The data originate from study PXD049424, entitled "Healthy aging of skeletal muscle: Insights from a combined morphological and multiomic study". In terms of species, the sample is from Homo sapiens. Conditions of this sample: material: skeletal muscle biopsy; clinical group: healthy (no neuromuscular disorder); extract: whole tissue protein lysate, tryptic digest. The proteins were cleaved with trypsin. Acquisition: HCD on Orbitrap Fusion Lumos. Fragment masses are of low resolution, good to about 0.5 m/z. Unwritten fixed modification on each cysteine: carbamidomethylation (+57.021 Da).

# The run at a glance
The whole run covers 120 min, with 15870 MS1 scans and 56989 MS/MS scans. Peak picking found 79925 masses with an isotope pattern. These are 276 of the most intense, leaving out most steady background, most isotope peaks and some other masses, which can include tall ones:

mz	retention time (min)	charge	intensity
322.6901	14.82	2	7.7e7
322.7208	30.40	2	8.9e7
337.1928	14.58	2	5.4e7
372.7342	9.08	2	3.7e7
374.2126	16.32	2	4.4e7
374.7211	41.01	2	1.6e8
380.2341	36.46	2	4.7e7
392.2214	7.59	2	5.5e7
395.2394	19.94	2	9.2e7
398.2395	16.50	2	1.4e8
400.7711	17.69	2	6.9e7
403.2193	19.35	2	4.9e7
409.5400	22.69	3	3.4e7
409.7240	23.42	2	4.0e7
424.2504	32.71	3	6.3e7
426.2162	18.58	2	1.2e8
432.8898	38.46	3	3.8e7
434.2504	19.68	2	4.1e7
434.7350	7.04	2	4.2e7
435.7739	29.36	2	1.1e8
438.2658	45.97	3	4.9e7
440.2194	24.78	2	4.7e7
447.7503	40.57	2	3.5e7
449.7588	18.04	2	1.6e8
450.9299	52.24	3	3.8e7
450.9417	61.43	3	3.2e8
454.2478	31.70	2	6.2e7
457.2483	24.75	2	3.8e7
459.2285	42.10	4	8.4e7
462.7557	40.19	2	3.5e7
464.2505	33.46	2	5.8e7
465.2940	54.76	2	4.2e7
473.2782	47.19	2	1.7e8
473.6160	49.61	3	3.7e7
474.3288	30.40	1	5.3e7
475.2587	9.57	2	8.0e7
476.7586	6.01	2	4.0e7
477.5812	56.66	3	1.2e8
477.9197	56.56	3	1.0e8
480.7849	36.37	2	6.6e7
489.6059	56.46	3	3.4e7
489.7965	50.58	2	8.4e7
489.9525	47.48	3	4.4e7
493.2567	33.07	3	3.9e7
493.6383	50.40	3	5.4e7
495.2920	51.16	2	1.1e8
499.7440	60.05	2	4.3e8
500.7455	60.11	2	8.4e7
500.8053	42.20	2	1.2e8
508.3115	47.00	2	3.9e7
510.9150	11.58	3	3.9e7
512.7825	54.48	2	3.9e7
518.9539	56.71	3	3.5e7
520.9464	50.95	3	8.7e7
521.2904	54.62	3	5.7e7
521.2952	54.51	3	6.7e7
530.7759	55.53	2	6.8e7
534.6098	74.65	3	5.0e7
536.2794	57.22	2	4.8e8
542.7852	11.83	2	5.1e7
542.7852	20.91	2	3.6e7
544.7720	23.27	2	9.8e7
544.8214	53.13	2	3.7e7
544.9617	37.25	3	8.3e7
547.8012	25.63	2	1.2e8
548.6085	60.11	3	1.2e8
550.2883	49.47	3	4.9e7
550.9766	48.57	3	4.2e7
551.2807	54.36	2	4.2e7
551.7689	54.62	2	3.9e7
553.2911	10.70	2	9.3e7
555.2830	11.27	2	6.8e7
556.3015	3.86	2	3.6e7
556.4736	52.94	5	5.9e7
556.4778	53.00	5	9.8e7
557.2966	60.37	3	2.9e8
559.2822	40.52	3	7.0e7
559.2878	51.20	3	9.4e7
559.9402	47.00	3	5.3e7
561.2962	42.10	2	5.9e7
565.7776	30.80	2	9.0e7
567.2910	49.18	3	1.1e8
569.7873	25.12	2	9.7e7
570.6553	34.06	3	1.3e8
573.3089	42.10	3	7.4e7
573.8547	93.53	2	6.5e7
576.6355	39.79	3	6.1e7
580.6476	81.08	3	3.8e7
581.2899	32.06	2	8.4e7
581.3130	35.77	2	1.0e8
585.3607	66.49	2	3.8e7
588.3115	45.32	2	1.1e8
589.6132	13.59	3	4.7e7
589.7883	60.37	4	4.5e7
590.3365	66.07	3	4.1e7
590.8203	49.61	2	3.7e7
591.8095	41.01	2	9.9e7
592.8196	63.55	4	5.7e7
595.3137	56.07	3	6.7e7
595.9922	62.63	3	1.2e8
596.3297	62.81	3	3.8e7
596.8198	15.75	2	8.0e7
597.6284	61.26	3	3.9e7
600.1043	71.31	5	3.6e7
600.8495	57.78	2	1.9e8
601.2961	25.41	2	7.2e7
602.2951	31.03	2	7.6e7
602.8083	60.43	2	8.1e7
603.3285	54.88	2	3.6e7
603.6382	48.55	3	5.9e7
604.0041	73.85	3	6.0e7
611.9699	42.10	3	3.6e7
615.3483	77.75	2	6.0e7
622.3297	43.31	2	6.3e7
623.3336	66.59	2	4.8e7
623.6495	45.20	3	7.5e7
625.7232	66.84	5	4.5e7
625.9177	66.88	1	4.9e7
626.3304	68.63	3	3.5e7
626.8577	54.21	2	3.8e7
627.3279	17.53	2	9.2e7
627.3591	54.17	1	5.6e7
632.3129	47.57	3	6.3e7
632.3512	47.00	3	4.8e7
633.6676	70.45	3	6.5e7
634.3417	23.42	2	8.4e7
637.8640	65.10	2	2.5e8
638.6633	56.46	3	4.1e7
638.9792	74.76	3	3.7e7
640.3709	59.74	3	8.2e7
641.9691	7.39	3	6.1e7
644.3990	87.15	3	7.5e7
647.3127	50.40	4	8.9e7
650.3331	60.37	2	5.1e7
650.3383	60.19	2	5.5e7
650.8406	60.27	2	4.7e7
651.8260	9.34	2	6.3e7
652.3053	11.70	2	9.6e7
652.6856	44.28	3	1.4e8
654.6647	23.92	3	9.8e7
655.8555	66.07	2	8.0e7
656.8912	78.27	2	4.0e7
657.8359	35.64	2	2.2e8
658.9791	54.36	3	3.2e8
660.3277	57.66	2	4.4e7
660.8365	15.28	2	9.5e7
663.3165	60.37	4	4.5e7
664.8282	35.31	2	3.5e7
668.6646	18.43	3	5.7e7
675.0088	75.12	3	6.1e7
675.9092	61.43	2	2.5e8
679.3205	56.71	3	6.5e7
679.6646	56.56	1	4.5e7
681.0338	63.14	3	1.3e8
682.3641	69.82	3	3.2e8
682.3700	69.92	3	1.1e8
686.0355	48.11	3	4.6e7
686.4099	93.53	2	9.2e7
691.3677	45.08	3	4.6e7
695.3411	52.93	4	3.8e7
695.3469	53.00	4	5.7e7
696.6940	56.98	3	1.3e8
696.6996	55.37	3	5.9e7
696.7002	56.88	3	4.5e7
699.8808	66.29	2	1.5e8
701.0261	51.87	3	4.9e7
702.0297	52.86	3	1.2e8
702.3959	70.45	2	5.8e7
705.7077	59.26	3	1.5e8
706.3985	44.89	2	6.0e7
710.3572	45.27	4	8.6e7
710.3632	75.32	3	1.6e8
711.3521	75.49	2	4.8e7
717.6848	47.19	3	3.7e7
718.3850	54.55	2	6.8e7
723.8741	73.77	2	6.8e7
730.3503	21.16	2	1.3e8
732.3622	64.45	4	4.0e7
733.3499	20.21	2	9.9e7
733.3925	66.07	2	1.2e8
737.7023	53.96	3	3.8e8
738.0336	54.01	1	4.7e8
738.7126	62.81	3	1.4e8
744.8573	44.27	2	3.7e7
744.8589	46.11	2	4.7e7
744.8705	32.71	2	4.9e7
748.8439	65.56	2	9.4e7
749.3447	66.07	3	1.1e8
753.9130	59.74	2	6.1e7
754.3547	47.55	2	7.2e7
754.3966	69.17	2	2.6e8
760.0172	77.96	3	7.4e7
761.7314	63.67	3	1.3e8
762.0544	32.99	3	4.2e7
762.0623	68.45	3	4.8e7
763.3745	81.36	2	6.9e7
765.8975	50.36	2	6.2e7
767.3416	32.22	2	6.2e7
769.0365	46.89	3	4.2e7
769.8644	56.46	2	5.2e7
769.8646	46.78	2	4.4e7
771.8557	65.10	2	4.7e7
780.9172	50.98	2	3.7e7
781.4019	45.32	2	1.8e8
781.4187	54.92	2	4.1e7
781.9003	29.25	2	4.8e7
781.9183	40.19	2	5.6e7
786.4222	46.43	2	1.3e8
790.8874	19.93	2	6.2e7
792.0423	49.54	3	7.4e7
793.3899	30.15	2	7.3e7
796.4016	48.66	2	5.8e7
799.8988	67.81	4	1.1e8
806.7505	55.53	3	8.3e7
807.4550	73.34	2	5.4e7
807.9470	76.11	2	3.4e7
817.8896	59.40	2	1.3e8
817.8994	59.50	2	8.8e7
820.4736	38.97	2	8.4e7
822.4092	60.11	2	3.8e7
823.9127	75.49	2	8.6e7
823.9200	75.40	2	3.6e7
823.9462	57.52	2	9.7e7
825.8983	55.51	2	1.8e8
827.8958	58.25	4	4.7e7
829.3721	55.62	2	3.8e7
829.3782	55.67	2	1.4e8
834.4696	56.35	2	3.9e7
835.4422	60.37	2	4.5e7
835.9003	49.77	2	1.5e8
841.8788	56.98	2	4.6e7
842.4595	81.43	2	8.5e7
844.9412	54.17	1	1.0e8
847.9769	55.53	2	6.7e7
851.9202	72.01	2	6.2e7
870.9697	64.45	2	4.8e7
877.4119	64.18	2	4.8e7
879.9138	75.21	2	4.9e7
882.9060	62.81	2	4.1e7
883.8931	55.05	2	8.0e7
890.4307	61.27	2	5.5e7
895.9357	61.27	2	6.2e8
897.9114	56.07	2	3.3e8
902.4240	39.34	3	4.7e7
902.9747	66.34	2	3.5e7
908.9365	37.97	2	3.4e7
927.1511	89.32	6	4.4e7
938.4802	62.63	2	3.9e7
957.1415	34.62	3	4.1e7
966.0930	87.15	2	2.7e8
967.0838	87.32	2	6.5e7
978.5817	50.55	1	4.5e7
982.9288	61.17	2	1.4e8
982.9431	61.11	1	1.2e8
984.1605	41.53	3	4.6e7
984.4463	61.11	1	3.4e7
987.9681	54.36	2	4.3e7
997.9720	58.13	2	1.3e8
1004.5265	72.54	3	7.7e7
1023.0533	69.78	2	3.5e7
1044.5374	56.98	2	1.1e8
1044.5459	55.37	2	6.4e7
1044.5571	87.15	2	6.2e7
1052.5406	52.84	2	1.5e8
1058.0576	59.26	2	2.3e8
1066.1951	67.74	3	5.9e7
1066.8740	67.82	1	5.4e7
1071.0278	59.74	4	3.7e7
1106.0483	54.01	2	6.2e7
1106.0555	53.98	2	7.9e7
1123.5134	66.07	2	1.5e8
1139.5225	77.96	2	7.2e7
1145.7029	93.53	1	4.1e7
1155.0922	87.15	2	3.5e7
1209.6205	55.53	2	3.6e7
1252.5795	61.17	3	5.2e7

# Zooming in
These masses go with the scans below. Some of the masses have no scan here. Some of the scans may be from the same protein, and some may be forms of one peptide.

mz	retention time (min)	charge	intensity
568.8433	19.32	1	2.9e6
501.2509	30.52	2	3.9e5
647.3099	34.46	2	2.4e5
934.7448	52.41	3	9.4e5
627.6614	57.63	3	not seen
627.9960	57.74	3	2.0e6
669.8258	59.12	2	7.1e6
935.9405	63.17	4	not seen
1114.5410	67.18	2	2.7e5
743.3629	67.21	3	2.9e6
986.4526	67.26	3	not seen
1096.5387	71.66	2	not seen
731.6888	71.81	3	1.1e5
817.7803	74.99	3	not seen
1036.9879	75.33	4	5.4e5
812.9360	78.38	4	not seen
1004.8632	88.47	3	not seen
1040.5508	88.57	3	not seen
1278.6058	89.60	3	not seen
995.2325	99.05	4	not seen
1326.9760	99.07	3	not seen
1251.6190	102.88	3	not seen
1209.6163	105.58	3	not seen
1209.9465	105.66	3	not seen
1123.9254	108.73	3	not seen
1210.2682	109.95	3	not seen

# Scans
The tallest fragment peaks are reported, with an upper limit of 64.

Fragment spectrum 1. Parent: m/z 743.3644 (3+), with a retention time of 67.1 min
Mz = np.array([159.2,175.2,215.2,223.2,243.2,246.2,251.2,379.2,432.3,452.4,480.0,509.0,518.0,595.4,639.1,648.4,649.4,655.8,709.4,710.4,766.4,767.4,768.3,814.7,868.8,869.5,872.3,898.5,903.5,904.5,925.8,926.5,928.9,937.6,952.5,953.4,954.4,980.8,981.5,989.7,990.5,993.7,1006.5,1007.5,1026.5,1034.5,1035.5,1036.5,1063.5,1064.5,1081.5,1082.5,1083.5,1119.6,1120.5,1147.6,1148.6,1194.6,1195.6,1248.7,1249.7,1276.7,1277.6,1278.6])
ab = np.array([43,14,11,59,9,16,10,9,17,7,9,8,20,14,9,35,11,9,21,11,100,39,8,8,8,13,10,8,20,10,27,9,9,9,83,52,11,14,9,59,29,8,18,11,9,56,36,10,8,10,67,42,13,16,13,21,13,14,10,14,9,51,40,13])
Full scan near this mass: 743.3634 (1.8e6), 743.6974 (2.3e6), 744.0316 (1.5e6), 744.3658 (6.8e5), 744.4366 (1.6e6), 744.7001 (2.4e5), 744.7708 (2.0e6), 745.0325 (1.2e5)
Proposed peptides:
1. SYQLRPGTMIEWGNYWAR, 0.99
Source protein: Protein NipSnap homolog 2 (NIPSNAP2, O75323)
Annotation:
immonium W	159.2
y1	175.2
a2	223.2
y2	246.2
b2	251.2
b3	379.2
y3	432.3
b8^2	452.4
b9-H2O^2	509.0
b9^2	518.0
y4	595.4
b11^2	639.1
b5	648.4
b5 isotope	649.4
y5	709.4
y5 isotope	710.4
y6	766.4
y6 isotope	767.4
y14^2	868.8
b8	903.5
b8 isotope	904.5
y15^2	925.8
y7	952.5
y7 isotope	953.4
y16^2	989.7
b9	1034.5
b9 isotope	1035.5
y8-NH3	1064.5
y8	1081.5
y8 isotope	1082.5
b10	1147.6
b10 isotope	1148.6
y9	1194.6
y9 isotope	1195.6
b11	1276.7
b11 isotope	1277.6

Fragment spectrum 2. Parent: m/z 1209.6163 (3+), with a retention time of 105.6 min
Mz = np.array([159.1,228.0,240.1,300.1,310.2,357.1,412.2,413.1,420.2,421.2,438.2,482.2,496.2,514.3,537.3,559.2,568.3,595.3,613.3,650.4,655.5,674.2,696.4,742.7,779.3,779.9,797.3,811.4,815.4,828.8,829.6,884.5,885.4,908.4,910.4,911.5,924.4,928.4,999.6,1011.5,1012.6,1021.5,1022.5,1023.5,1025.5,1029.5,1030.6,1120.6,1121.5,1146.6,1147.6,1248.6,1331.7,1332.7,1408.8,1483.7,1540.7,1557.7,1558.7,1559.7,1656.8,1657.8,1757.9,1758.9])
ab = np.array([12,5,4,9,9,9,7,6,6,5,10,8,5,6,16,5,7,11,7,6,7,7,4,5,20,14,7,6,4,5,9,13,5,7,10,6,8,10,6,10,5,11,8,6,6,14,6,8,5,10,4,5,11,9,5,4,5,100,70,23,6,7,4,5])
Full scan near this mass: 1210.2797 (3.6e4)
Proposed peptides:
1. LGELTVTDVTPNSVGLSWTVPEGQFDSFIVQYK, 0.99
Source protein: Tenascin-X (TNXB, P22105)
Annotation:
immonium W	159.1
b3	300.1
y2	310.2
y3-H2O	420.2
y3	438.2
b5-H2O	496.2
b5	514.3
y4	537.3
b6-H2O	595.3
b6	613.3
y5	650.4
b7-H2O	696.4
y13^2 or y6-H2O	779.3
y6	797.3
b8-H2O	811.4
y7	884.5
y7 isotope	885.4
b9-H2O	910.4
b9-H2O isotope	911.5
b9	928.4
y8	999.6
b10-H2O	1011.5
b10-H2O isotope	1012.6
b10	1029.5
b10 isotope	1030.6
y9	1146.6
y9 isotope	1147.6
y11	1331.7
y11 isotope	1332.7
b14-H2O	1408.8
b15	1483.7
y13-NH3	1540.7
y13	1557.7
y13 isotope	1558.7
y14	1656.8
y14 isotope	1657.8
y15	1757.9
y15 isotope	1758.9

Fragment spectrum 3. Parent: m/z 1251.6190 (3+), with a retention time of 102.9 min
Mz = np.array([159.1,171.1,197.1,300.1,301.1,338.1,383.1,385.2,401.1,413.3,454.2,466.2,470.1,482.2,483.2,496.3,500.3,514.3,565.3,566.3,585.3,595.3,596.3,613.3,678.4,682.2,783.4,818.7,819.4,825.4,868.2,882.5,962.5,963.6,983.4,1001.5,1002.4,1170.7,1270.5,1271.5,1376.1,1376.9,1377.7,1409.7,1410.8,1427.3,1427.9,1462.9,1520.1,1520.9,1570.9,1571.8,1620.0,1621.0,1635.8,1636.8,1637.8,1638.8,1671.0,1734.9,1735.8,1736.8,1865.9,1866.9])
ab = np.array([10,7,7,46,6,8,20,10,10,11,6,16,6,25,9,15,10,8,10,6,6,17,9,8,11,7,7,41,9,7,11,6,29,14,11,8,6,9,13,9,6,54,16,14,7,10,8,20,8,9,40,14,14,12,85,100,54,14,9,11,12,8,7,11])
Proposed peptides:
1. LGELTVTDATPDSLSLSWMVPEGQ(+0.98)FDHFLVQYR, 0.45
2. LGELTVTDATPDSLSLSWMVPEGQFDHFLVQYR isolated at M+1, 0.10
A deamidated peptide is hard to tell from a heavier isotope of the unmodified one.
Source protein: Tenascin-X (TNXB, P22105), if the peptide is right
Annotation under the best match:
immonium W	159.1
b2	171.1
b3	300.1
y2	338.1
a4	385.2
b4	413.3
y3	466.2
y7^2	482.2
b5-H2O	496.3
b5	514.3
y4	565.3
a6	585.3
b6-H2O	595.3
b6	613.3
y5	678.4
y20^3	818.7
y6	825.4
b9-H2O	882.5
y7	962.5
y7 isotope	963.6
b10-H2O	983.4
b10	1001.5
b10 isotope	1002.4
y19^2	1170.7
y21^2	1270.5
y23^2	1376.9
y24^2	1427.3
y25^2	1462.9
y26^2	1520.1
y27^2	1570.9
y28^2	1620.0
y13	1636.8
y13 isotope	1637.8
y29^2	1671.0
y14	1735.8
y14 isotope	1736.8
y15	1866.9

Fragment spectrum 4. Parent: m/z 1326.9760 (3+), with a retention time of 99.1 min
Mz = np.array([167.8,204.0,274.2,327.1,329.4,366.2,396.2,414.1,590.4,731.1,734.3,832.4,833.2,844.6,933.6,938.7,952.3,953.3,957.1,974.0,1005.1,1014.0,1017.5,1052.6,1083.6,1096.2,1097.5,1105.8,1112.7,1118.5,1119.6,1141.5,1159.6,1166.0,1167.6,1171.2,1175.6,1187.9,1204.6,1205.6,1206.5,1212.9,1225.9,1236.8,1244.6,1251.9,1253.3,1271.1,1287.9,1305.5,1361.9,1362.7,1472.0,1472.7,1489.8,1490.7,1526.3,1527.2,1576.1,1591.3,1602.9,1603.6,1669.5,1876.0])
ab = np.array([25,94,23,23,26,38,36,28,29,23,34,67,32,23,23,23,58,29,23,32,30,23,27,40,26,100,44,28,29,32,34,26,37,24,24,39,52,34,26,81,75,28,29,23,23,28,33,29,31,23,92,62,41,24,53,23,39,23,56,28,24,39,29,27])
Proposed peptides:
1. LSNGSEWLFHGKDEEEMLSWLQGVSTAINESQSIR isolated at M+1, 0.75
2. LSN(+0.98)GSEWLFHGKDEEEMLSWLQGVSTAINESQSIR, 0.15
A deamidated peptide is hard to tell from a heavier isotope of the unmodified one.
Source protein: Isoform 2 of Spectrin beta chain, erythrocytic (SPTB, P11277-2)
Annotation under the best match:
y5	590.4
b19^3	731.1
y17^2	938.7
y9	1017.5
y10	1118.5
b31^3	1159.6
y11	1205.6
y11 isotope	1206.5
y13	1361.9
y13 isotope	1362.7
y14	1489.8
y14 isotope	1490.7
y15 or y28^2	1602.9
y17	1876.0

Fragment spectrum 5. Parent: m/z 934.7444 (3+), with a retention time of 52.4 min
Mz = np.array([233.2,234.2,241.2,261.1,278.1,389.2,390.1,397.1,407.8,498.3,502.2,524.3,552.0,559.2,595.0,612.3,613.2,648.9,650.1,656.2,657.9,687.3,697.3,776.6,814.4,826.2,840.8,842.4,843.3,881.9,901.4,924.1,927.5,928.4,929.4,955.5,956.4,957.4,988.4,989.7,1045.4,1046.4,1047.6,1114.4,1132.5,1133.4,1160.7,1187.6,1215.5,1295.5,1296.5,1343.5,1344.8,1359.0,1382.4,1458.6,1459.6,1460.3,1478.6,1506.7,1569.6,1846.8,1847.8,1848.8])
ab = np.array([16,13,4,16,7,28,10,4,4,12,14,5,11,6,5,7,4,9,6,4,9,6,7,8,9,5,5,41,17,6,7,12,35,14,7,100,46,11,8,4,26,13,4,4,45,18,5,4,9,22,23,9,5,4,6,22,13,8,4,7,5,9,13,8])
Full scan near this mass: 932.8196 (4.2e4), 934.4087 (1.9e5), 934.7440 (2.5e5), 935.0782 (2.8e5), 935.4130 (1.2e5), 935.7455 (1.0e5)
Proposed peptides: no peptide assigned

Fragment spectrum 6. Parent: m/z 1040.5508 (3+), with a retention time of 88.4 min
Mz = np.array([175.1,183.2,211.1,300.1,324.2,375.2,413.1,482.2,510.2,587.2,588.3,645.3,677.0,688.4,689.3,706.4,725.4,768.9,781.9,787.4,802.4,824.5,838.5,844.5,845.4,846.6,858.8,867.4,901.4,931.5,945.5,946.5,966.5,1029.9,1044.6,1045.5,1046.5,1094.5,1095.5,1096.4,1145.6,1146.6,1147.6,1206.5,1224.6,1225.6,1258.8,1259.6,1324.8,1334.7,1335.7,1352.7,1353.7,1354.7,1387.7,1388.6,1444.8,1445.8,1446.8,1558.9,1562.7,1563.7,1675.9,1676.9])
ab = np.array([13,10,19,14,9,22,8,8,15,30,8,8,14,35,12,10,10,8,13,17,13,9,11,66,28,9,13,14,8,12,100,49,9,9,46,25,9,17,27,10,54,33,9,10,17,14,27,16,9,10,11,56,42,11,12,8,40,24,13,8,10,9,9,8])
Proposed peptides:
1. EEPPRPEFLEQPLLGELTVTGVTPDSLR, 0.99
Source protein: Tenascin-X (TNXB, P22105)
Annotation:
y1	175.1
y3	375.2
y5	587.2
y5 isotope	588.3
b11^2	677.0
y6	688.4
b6	706.4
b12^2	725.4
b13^2	781.9
y7	787.4
b14^2	838.5
y8	844.5
y8 isotope	845.4
b15^2	867.4
b16^2	931.5
y9	945.5
y9 isotope	946.5
y10	1044.6
y10 isotope	1045.5
b9	1095.5
b9 isotope	1096.4
y11	1145.6
y11 isotope	1146.6
b10-H2O	1206.5
b10	1224.6
b10 isotope	1225.6
y12	1258.8
y12 isotope	1259.6
y24^2 or b11-H2O	1334.7
b11-NH3	1335.7
b11	1352.7
b11 isotope	1353.7
y13	1387.7
y13 isotope	1388.6
y14	1444.8
y14 isotope	1445.8
b13	1562.7
b13 isotope	1563.7
b14	1675.9
b14 isotope	1676.9

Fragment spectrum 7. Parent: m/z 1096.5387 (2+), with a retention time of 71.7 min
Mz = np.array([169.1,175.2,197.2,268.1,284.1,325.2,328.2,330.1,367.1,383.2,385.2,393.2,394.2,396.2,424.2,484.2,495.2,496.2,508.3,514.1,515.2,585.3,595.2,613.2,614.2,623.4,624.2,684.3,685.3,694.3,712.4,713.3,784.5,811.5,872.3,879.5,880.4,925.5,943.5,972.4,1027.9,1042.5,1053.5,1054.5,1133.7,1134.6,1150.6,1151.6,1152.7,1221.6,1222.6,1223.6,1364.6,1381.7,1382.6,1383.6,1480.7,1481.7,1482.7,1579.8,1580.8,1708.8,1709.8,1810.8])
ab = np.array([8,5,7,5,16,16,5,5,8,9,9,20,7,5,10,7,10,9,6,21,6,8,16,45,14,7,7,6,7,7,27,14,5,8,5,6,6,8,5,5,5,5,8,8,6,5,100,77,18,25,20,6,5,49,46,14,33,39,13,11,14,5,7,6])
Proposed peptides:
1. VPADTEVVCAPPTAYIDFAR, 0.99
Source protein: Triosephosphate isomerase (TPI1, P60174)
Annotation:
a2	169.1
y1	175.2
b2	197.2
b3	268.1
b4	383.2
y3	393.2
y3 isotope	394.2
b5	484.2
y4	508.3
a6	585.3
b6-H2O	595.2
b6	613.2
b6 isotope	614.2
a7	684.3
b7-H2O	694.3
b7	712.4
b7 isotope	713.3
y6	784.5
b8	811.5
a9	943.5
b10	1042.5
y9	1053.5
y10-NH3	1133.7
y10-NH3 isotope	1134.6
y10	1150.6
y10 isotope	1151.6
y11	1221.6
y11 isotope	1222.6
y12-NH3	1364.6
y12	1381.7
y12 isotope	1382.6
y13	1480.7
y14	1579.8
y15	1708.8

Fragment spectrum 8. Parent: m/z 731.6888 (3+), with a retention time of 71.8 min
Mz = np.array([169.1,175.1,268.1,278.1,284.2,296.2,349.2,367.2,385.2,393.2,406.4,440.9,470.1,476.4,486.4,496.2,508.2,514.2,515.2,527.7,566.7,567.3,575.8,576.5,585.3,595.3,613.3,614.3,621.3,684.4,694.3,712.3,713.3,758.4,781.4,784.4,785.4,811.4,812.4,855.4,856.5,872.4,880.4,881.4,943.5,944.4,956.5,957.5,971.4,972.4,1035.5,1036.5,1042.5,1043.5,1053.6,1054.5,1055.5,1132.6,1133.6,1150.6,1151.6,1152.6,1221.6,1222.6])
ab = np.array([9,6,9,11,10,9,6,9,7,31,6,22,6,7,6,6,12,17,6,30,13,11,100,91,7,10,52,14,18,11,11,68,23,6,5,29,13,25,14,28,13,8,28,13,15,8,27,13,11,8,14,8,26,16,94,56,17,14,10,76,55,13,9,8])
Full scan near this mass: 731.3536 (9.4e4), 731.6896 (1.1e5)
Proposed peptides:
1. VPADTEVVCAPPTAYIDFAR isolated at M+1, 0.50
Source protein: Triosephosphate isomerase (TPI1, P60174), if the peptide is right
Annotation:
a2	169.1
y1	175.1
b3	268.1
y3	393.2
b8^2	406.4
b9^2	486.4
y4	508.2
y10^2	575.8
a6	585.3
b6-H2O	595.3
b6	613.3
b6 isotope	614.3
y5	621.3
a7	684.4
b7-H2O	694.3
b7	712.3
b7 isotope	713.3
y14-H2O^2	781.4
y6	784.4
y6 isotope	785.4
b8	811.4
b8 isotope	812.4
y7	855.4
y7 isotope	856.5
a9	943.5
y8	956.5
y8 isotope	957.5
b9	971.4
b9 isotope	972.4
y9-H2O	1035.5
b10	1042.5
b10 isotope	1043.5
y9	1053.6
y9 isotope	1054.5
y10-H2O	1132.6
y10-H2O isotope	1133.6
y10	1150.6
y10 isotope	1151.6
y11	1221.6
y11 isotope	1222.6

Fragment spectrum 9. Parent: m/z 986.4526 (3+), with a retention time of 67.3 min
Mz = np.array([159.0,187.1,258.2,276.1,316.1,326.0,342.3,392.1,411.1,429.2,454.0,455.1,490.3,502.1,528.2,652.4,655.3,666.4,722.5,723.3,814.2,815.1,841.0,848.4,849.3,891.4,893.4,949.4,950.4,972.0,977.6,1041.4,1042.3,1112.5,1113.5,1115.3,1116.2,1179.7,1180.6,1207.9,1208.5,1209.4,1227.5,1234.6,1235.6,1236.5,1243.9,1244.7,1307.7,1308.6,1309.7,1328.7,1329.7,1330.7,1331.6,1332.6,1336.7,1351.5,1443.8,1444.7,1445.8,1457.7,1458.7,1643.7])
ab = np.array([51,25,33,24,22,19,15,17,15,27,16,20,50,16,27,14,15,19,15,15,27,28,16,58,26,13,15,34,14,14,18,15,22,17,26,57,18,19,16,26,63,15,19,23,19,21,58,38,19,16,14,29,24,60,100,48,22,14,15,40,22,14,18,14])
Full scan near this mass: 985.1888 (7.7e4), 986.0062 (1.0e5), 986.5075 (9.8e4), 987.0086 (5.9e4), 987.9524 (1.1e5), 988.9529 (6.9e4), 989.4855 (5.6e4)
Proposed peptides:
1. NGNGEAGEFLPEDFRDGEYEAAVTLEK, 0.90
Source protein: Ankyrin repeat domain-containing protein 1 (ANKRD1, Q15327)
Annotation:
a3	258.2
y2	276.1
b4-NH3	326.0
b5-NH3	455.1
y4	490.3
y14^2	814.2
a9	848.4
y24^3	891.4
y19^2	1115.3
y20^2	1179.7
y21^2	1208.5
b23^2 or y22-H2O^2	1234.6
y22^2	1243.9
b13	1330.7
y24^2	1336.7

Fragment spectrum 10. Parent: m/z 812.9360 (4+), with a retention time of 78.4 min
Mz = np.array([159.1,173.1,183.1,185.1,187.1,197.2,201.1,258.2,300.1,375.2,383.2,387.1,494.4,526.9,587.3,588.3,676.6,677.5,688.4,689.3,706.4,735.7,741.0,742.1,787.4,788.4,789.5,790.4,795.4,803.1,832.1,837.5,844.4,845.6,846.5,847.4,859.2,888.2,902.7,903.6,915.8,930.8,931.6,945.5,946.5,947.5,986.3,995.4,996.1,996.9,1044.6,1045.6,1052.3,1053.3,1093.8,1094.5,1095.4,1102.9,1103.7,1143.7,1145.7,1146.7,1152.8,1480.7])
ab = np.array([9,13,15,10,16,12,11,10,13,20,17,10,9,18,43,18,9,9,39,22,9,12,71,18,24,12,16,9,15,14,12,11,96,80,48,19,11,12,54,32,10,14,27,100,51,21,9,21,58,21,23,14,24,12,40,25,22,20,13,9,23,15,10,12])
Proposed peptides:
1. KEEPPRPEFLEQPLLGELTVTGVTPDSLR isolated at M+1, 0.85
Source protein: Tenascin-X (TNXB, P22105)
Annotation:
b2	258.2
y3	375.2
b3	387.1
y5	587.3
y5 isotope	588.3
y6	688.4
y6 isotope	689.3
b19^3	735.7
b12^2	741.0
y7	787.4
y7 isotope	788.4
b13^2	789.5
y8	844.4
b15^2	902.7
b16^2	930.8
y9	945.5
y9 isotope	946.5
b17^2	995.4
y10	1044.6
y10 isotope	1045.6
b18^2	1052.3
b19-H2O^2	1093.8
b19^2	1102.9
y11	1145.7
y11 isotope	1146.7
b12 or b27^2	1480.7

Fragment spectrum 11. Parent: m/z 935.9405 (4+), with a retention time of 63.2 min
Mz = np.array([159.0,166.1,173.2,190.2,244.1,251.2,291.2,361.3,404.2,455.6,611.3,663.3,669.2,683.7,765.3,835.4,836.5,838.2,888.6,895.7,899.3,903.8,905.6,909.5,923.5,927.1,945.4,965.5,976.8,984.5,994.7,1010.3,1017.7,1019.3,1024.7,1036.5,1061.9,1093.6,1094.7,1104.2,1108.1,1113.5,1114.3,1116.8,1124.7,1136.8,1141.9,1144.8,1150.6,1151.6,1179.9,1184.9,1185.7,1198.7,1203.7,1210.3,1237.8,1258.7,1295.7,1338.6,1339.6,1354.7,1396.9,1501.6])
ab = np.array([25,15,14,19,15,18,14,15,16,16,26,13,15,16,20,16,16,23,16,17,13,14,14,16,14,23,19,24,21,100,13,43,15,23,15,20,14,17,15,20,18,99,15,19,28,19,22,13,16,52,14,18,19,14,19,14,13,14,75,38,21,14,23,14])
Proposed peptides:
1. IHEDKHYPCTLVGTWN(+0.98)TWYGEQDQAVHLWR, 0.65
2. IHEDKHYPCTLVGTWNTWYGEQ(+0.98)DQAVHLWR, 0.10
3. IHEDKHYPCTLVGTWNTWYGEQDQAVHLWR isolated at M+1, 0.05
Source protein: Protein NipSnap homolog 2 (NIPSNAP2, O75323), if the peptide is right
Annotation under the best match:
immonium W	159.0
b2	251.2
y2	361.3
y4	611.3
y7	909.5
b7	923.5
y24^3	994.7
y8	1024.7
y18^2	1124.7
y11	1338.6
y11 isotope	1339.6
y12	1501.6

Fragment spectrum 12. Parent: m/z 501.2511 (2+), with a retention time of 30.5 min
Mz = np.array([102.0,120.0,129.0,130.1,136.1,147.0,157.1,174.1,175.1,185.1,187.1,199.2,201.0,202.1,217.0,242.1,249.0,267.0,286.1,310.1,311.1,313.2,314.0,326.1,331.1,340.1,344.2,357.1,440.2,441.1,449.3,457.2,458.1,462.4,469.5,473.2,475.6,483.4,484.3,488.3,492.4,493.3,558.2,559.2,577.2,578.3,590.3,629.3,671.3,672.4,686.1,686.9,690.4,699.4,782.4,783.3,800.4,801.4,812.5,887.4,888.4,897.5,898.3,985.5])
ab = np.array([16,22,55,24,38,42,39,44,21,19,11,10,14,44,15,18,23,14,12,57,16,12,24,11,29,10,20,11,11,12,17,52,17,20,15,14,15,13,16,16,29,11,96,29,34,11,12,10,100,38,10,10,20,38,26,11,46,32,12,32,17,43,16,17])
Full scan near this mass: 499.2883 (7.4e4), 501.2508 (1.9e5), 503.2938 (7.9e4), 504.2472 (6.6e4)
Proposed peptides:
1. NSELTFYK, 0.99
Source protein: Isoform 2 of Spectrin beta chain, erythrocytic (SPTB, P11277-2)
Annotation:
immonium F	120.0
y1-H2O	129.0
immonium Y	136.1
y1	147.0
a2	174.1
b2-NH3	185.1
b2	202.1
y2	310.1
b3-NH3	314.0
b3	331.1
y3	457.2
y3 isotope	458.1
precursor-H2O^2	492.4
y4	558.2
y4 isotope	559.2
y5	671.3
y5 isotope	672.4
y6-H2O	782.4
y6-H2O isotope	783.3
y6	800.4
y7	887.4
y7 isotope	888.4

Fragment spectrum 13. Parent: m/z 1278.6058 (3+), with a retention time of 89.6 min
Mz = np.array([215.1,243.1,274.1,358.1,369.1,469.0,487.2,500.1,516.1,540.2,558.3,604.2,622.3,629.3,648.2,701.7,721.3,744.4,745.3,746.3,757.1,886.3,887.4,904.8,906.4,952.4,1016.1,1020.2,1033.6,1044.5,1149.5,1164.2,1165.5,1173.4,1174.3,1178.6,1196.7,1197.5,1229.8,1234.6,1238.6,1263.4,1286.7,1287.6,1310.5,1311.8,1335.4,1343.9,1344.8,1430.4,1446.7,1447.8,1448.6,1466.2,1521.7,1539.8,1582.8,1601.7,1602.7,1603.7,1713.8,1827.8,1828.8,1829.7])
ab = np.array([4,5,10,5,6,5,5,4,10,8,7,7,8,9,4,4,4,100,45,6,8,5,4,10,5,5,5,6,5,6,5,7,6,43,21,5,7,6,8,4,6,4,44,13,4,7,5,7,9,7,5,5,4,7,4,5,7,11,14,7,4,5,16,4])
Proposed peptides:
1. EIEDAAQFATADPEPPLEELGYHIYSSDPPFEVR isolated at M+1, 0.60
2. EIEDAAQFATADPEPPLEELGYHIYSSDPPFEVR(+0.98), 0.20
A deamidated peptide is hard to tell from a heavier isotope of the unmodified one.
Source protein: Pyruvate dehydrogenase E1 component subunit alpha, somatic form, mitochondrial (PDHA1, P08559), if the peptide is right
Annotation under the best match:
a2	215.1
b2	243.1
y2	274.1
b4	487.2
b5-H2O	540.2
b5	558.3
b6	629.3
y6	744.4
y6 isotope	745.3
b8-H2O	886.3
y9	1033.6
y20-H2O^2	1164.2
y20^2	1173.4
y10-H2O	1178.6
y10	1196.7
y10 isotope	1197.5
a12	1234.6
y23^2	1343.9
y12	1446.7
y12 isotope	1447.8
y28^2	1602.7

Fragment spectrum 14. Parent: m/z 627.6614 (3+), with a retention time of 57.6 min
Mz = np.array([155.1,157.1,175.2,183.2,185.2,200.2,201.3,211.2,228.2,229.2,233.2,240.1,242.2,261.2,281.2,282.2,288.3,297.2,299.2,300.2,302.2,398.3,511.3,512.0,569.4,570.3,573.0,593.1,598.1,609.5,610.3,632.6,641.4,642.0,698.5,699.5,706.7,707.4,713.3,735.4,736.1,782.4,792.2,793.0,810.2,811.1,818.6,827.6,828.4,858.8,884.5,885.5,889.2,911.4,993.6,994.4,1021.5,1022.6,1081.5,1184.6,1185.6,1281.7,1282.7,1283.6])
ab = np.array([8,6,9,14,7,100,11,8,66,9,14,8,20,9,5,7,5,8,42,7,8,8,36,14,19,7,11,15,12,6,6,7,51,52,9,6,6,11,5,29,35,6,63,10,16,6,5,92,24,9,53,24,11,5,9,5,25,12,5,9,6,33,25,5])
Proposed peptides:
1. NLALGMPYHGEEPLALR, 0.99
Source protein: Isoform 2 of Spectrin beta chain, erythrocytic (SPTB, P11277-2)
Annotation:
y1-H2O	157.1
y1	175.2
a2	200.2
b2-NH3	211.2
b2	228.2
b3-H2O	281.2
b3-NH3	282.2
y2	288.3
b3	299.2
y9^2	511.3
y5	569.4
y5 isotope	570.3
y10^2	593.1
y11-H2O^2	632.6
y11^2	641.4
y6	698.5
y13^2	735.4
y14^2	792.2
y15-H2O^2	818.6
y15^2	827.6
y8	884.5
y8 isotope	885.5
y9	1021.5
y9 isotope	1022.6
y10	1184.6
y10 isotope	1185.6
y11	1281.7
y11 isotope	1282.7

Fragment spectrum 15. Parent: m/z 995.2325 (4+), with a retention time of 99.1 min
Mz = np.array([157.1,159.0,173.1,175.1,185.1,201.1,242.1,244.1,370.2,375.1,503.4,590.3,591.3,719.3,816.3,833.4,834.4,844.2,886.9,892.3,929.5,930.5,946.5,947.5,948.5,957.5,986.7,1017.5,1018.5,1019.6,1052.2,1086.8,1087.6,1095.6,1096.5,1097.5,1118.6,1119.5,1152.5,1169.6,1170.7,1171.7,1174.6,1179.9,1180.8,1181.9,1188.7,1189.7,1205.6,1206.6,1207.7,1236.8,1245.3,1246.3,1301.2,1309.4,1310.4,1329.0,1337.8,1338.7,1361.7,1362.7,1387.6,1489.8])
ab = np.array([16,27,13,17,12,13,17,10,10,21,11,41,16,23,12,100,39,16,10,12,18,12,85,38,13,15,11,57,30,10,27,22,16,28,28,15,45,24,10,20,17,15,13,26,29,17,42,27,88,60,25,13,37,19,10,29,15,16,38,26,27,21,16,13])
Proposed peptides:
1. LSNGSEWLFHGKDEEEMLSWLQGVSTAINESQSIR, 0.99
Source protein: Isoform 2 of Spectrin beta chain, erythrocytic (SPTB, P11277-2)
Annotation:
y1-H2O	157.1
immonium W	159.0
a2	173.1
y1	175.1
b2	201.1
y3	375.1
y4	503.4
y5	590.3
y5 isotope	591.3
y6	719.3
y7	833.4
y7 isotope	834.4
b23^3	892.3
y17-H2O^2 or y8-NH3	929.5
y8	946.5
y8 isotope	947.5
y9	1017.5
y9 isotope	1018.5
b18^2 or y19-NH3^2	1052.2
b19^2	1095.6
y10	1118.6
y10 isotope	1119.5
b20^2	1188.7
y11	1205.6
y11 isotope	1206.6
b21^2	1245.3
b22^2	1309.4
b23^2	1337.8
y13	1361.7
y13 isotope	1362.7
b24^2	1387.6
y14	1489.8

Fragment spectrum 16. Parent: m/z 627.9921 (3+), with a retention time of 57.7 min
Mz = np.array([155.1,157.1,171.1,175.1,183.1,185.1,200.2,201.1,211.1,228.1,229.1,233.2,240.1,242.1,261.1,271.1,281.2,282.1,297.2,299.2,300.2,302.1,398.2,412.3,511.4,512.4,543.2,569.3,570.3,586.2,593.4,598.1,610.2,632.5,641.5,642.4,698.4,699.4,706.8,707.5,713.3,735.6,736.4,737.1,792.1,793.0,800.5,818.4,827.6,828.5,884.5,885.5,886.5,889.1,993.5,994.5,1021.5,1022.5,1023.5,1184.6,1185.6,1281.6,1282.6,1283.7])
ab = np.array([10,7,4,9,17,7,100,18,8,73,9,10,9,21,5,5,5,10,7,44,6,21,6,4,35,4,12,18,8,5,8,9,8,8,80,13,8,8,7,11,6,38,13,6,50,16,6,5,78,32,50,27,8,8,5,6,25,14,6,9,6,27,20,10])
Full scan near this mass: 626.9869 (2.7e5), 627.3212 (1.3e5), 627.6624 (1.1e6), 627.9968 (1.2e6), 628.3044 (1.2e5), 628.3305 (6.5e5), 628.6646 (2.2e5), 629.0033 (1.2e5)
Proposed peptides:
1. NLALGMPYHGEEPLALR isolated at M+1, 0.45
Source protein: Isoform 2 of Spectrin beta chain, erythrocytic (SPTB, P11277-2), if the peptide is right
Annotation:
y1-H2O	157.1
y1	175.1
a2	200.2
b2-NH3	211.1
b2	228.1
b3-H2O	281.2
b3-NH3	282.1
b3	299.2
b4	412.3
y9^2	511.4
y5	569.3
y5 isotope	570.3
y11-H2O^2	632.5
y11^2	641.5
y6	698.4
y12^2	706.8
y13^2	735.6
y14^2	792.1
y15-H2O^2	818.4
y15^2	827.6
y8	884.5
y8 isotope	885.5
y9	1021.5
y9 isotope	1022.5
y10	1184.6
y10 isotope	1185.6
y11	1281.6
y11 isotope	1282.6

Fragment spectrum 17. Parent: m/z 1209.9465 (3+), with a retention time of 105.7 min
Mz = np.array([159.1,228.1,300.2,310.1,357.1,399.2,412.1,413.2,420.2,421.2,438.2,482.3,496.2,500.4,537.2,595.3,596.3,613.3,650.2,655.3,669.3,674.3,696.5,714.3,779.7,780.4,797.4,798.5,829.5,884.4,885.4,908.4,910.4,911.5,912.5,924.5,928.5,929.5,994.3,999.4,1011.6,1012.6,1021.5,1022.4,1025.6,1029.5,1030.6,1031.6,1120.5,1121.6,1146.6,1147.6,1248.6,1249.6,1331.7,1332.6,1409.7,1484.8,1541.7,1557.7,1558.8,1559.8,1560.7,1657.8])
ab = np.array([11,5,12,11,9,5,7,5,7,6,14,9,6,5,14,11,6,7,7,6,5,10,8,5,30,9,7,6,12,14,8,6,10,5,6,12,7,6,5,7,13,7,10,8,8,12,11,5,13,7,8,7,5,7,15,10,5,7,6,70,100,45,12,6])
Proposed peptides:
1. LGELTVTDVTPNSVGLSWTVPEGQFDSFIVQYK isolated at M+1, 0.45
2. LGELTVTDVTPNSVGLSWTVPEGQ(+0.98)FDSFIVQYK, 0.30
3. LGELTVTDVTPN(+0.98)SVGLSWTVPEGQFDSFIVQYK, 0.10
Source protein: Tenascin-X (TNXB, P22105)
Annotation under the best match:
immonium W	159.1
b3	300.2
y2	310.1
y6^2	399.2
y3-H2O	420.2
y3	438.2
b5-H2O	496.2
y8^2	500.4
y4	537.2
b6-H2O	595.3
b6	613.3
y5	650.2
b7	714.3
y13^2	779.7
y6-NH3	780.4
y6	797.4
b8	829.5
y7	884.4
y7 isotope	885.4
b9-H2O	910.4
b9-H2O isotope	911.5
b9	928.5
y8	999.4
b10-H2O	1011.6
b10-H2O isotope	1012.6
b10	1029.5
y9	1146.6
y11	1331.7
y11 isotope	1332.6
b14-NH3	1409.7
y13	1557.7

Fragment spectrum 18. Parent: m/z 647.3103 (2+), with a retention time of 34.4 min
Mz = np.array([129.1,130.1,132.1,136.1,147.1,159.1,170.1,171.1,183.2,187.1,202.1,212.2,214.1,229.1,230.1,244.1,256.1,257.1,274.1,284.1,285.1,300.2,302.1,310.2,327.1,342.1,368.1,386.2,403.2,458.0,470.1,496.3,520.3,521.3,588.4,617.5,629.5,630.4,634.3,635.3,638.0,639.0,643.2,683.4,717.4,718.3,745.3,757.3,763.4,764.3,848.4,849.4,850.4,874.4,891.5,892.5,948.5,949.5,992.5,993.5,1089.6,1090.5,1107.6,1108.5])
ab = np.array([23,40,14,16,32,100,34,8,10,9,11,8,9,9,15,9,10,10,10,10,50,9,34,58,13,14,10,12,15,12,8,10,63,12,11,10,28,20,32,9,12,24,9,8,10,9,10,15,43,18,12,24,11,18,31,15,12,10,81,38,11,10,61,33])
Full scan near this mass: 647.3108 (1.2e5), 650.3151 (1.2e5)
Proposed peptides:
1. WDTQENPIYK, 0.99
Source protein: a variant or close relative of Integrin beta-1 (ITGB1, P05556)
Annotation:
y1-H2O	129.1
y1-NH3	130.1
immonium Y	136.1
y1	147.1
a2	274.1
b2-H2O	284.1
b2	302.1
y2	310.2
b3	403.2
y4	520.3
y4 isotope	521.3
y5	634.3
y5 isotope	635.3
b5-NH3	643.2
y6-H2O	745.3
b6-NH3	757.3
y6	763.4
y6 isotope	764.3
y7-NH3	874.4
y7	891.5
y7 isotope	892.5
y8	992.5
y8 isotope	993.5
y9	1107.6
y9 isotope	1108.5

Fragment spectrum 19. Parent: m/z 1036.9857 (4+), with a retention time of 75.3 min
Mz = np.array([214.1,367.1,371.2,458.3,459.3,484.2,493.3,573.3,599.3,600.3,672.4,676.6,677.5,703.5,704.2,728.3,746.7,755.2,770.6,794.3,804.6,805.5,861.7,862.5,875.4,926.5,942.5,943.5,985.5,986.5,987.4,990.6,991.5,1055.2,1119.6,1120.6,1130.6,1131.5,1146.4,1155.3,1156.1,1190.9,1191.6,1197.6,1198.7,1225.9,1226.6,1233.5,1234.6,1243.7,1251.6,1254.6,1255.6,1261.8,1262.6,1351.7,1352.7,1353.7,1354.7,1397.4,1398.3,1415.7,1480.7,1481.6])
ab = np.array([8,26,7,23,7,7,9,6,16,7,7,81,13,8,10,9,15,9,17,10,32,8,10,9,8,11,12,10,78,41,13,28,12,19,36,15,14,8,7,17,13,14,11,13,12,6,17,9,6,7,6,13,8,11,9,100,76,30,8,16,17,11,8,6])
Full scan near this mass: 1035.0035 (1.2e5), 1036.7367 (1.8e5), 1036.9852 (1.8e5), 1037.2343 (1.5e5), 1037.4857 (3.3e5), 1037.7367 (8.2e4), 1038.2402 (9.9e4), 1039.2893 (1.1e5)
Proposed peptides:
1. RVDIDEFDENKFVDEQEEAAAAAAEPGPDPSEVDGLLR isolated at M+1, 0.35
2. RVDIDEFDENKFVDEQ(+0.98)EEAAAAAAEPGPDPSEVDGLLR, 0.25
3. RVDIDEFDEN(+0.98)KFVDEQEEAAAAAAEPGPDPSEVDGLLR, 0.20
Source protein: Actin-related protein 2/3 complex subunit 5-like protein (ARPC5L, Q9BPX5), if the peptide is right
Annotation under the best match:
b3	371.2
y4	458.3
y4 isotope	459.3
b4	484.2
y9^2	493.3
y5	573.3
b5	599.3
b5 isotope	600.3
y6	672.4
y13^2	676.6
b6	728.3
b12^2	755.2
b19^3	770.6
b20^3	794.3
b13^2	804.6
b7	875.4
b15^2	926.5
y9	985.5
y9 isotope	986.5
b16^2 or b8	990.6
b17^2	1055.2
b18^2 or b9	1119.6
b19^2	1155.3
b20^2	1190.9
y11	1197.6
y11 isotope	1198.7
b21^2	1225.9
b10	1233.5
b10 isotope	1234.6
y12	1254.6
y12 isotope	1255.6
b22^2	1261.8
y13	1351.7
y13 isotope	1352.7
b25^2	1397.4
y14	1480.7
y14 isotope	1481.6

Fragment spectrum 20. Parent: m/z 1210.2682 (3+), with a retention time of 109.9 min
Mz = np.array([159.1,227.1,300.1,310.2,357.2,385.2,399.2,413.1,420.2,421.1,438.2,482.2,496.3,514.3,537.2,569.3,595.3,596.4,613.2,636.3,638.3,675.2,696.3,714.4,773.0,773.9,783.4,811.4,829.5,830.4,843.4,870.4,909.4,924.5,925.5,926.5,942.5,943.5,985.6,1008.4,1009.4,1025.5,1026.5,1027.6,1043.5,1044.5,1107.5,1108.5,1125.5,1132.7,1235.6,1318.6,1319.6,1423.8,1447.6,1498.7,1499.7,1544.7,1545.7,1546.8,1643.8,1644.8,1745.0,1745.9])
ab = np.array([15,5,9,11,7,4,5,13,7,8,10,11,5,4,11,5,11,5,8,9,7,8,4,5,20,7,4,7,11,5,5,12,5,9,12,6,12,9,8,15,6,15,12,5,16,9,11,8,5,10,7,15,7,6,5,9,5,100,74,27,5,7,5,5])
Proposed peptides:
1. LGELTVTDITPDSVGLSWTVPEGEFDSFVVQYK, 0.99
Source protein: Tenascin-X (TNXB, P22105)
Annotation:
immonium W	159.1
b3	300.1
y2	310.2
a4	385.2
b4	413.1
y3-H2O	420.2
y3-NH3	421.1
y3	438.2
b5-H2O	496.3
b5	514.3
y4	537.2
b6-H2O	595.3
b6-H2O isotope	596.4
b6	613.2
y5	636.3
b7	714.4
y13^2	773.0
y6	783.4
b8-H2O	811.4
b8	829.5
b8 isotope	830.4
y7	870.4
b9-H2O	924.5
b9-NH3	925.5
b9-NH3 isotope	926.5
b9	942.5
b9 isotope	943.5
y8	985.6
b10-H2O	1025.5
b10-H2O isotope	1026.5
b10	1043.5
b10 isotope	1044.5
y9	1132.7
y11	1318.6
y11 isotope	1319.6
y12	1447.6
b15	1498.7
y13	1544.7
y13 isotope	1545.7
y14	1643.8

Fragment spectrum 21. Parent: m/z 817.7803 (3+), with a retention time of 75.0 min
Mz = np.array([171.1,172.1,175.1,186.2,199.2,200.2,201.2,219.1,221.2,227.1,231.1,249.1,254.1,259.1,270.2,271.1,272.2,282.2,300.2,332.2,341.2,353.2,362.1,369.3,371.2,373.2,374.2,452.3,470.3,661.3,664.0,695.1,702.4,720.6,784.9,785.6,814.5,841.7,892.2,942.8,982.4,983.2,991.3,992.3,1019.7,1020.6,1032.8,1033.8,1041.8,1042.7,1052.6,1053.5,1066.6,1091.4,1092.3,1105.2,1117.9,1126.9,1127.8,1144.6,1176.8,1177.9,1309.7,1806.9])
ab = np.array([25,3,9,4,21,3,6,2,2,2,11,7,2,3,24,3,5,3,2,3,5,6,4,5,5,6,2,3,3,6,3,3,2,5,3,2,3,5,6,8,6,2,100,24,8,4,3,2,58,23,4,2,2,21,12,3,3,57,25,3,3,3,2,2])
Proposed peptides: no peptide assigned

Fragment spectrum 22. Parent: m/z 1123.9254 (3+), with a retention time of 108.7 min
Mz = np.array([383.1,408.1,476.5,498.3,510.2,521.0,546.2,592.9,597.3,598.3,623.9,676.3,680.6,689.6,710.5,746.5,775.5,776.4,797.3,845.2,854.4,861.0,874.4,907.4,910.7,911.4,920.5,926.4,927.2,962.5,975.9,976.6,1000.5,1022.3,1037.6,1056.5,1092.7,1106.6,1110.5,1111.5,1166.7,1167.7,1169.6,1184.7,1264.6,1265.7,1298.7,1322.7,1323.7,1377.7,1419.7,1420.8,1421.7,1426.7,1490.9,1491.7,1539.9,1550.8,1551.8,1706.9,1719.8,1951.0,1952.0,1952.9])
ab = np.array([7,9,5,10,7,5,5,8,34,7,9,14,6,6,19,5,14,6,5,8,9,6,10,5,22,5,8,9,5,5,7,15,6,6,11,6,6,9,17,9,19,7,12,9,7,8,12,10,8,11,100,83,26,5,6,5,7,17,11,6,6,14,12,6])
Proposed peptides:
1. VRLEVPPEADGTLLTDLMPGVEYVVTVTAER, 0.99
Source protein: Tenascin-X (TNXB, P22105)
Annotation:
b4	498.3
b5	597.3
b5 isotope	598.3
b12-H2O^2	623.9
y6	676.3
b13^2	689.6
y13^2	710.5
y7	775.5
y7 isotope	776.4
b16^2	854.4
y8	874.4
b17^2	910.7
b8	920.5
b18^2	975.9
y9	1037.6
b10	1106.6
y10	1166.7
y10 isotope	1167.7
b12	1264.6
y11	1265.7
y12	1322.7
y12 isotope	1323.7
b13	1377.7
y13	1419.7
y13 isotope	1420.8
b14	1490.9
y14	1550.8
y14 isotope	1551.8
b16	1706.9
b18	1951.0
b18 isotope	1952.0

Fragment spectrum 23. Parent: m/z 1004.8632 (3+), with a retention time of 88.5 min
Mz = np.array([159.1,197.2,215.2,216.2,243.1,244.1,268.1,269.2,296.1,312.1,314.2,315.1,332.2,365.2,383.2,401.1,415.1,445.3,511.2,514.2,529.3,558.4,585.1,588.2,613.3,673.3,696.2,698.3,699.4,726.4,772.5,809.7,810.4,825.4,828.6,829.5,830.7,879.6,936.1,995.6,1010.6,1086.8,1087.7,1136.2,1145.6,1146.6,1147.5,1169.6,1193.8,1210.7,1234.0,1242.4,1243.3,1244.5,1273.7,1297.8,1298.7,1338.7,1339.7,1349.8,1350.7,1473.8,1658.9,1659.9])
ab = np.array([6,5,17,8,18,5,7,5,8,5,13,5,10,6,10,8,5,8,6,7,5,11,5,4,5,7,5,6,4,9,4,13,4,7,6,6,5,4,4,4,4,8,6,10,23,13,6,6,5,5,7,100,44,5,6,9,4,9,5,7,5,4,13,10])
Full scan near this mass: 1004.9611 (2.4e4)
Proposed peptides: unassigned

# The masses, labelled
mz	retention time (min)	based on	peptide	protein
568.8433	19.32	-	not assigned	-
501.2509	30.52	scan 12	NSELTFYK	SPTB
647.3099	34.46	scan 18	WDTQENPIYK	a variant or close relative of ITGB1
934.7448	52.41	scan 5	not assigned	-
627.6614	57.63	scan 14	NLALGMPYHGEEPLALR	SPTB
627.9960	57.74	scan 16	NLALGMPYHGEEPLALR isolated at M+1 (only a guess)	SPTB, if the peptide is right
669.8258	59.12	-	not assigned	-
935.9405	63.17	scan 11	IHEDKHYPCTLVGTWN(+0.98)TWYGEQDQAVHLWR (uncertain)	NIPSNAP2, if the peptide is right
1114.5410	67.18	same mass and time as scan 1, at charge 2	SYQLRPGTMIEWGNYWAR	NIPSNAP2
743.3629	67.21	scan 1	SYQLRPGTMIEWGNYWAR	NIPSNAP2
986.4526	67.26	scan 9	NGNGEAGEFLPEDFRDGEYEAAVTLEK	ANKRD1
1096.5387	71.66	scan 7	VPADTEVVCAPPTAYIDFAR	TPI1
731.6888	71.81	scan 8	VPADTEVVCAPPTAYIDFAR isolated at M+1 (uncertain)	TPI1, if the peptide is right
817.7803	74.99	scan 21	not assigned	-
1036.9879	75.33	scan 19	RVDIDEFDENKFVDEQEEAAAAAAEPGPDPSEVDGLLR isolated at M+1 (only a guess)	ARPC5L, if the peptide is right
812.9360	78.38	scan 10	KEEPPRPEFLEQPLLGELTVTGVTPDSLR isolated at M+1	TNXB
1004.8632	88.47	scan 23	not assigned	-
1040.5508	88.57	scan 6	EEPPRPEFLEQPLLGELTVTGVTPDSLR	TNXB
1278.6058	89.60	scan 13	EIEDAAQFATADPEPPLEELGYHIYSSDPPFEVR isolated at M+1 (uncertain)	PDHA1, if the peptide is right
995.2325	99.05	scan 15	LSNGSEWLFHGKDEEEMLSWLQGVSTAINESQSIR	SPTB
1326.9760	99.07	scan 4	LSNGSEWLFHGKDEEEMLSWLQGVSTAINESQSIR isolated at M+1 (uncertain)	SPTB
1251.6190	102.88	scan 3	LGELTVTDATPDSLSLSWMVPEGQ(+0.98)FDHFLVQYR (only a guess)	TNXB, if the peptide is right
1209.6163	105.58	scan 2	LGELTVTDVTPNSVGLSWTVPEGQFDSFIVQYK	TNXB
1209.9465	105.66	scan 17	LGELTVTDVTPNSVGLSWTVPEGQFDSFIVQYK isolated at M+1 (modification uncertain)	TNXB
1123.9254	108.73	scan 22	VRLEVPPEADGTLLTDLMPGVEYVVTVTAER	TNXB
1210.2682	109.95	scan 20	LGELTVTDITPDSVGLSWTVPEGEFDSFVVQYK	TNXB

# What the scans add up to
- Scans 2, 6, 10, 17, 20 and 22: 5 peptides of Tenascin-X (TNXB, P22105). These scans cover residues 882-912, 1250-1278, 1477-1509 and 1580-1612 of its 4244 residues. Scan 3 may belong here too.
- Scans 4, 12, 14 and 15: 3 peptides of Isoform 2 of Spectrin beta chain, erythrocytic (SPTB, P11277-2). These scans cover residues 2212-2219, 2223-2239 and 2260-2294 of its 2328 residues. Scan 16 may belong here too.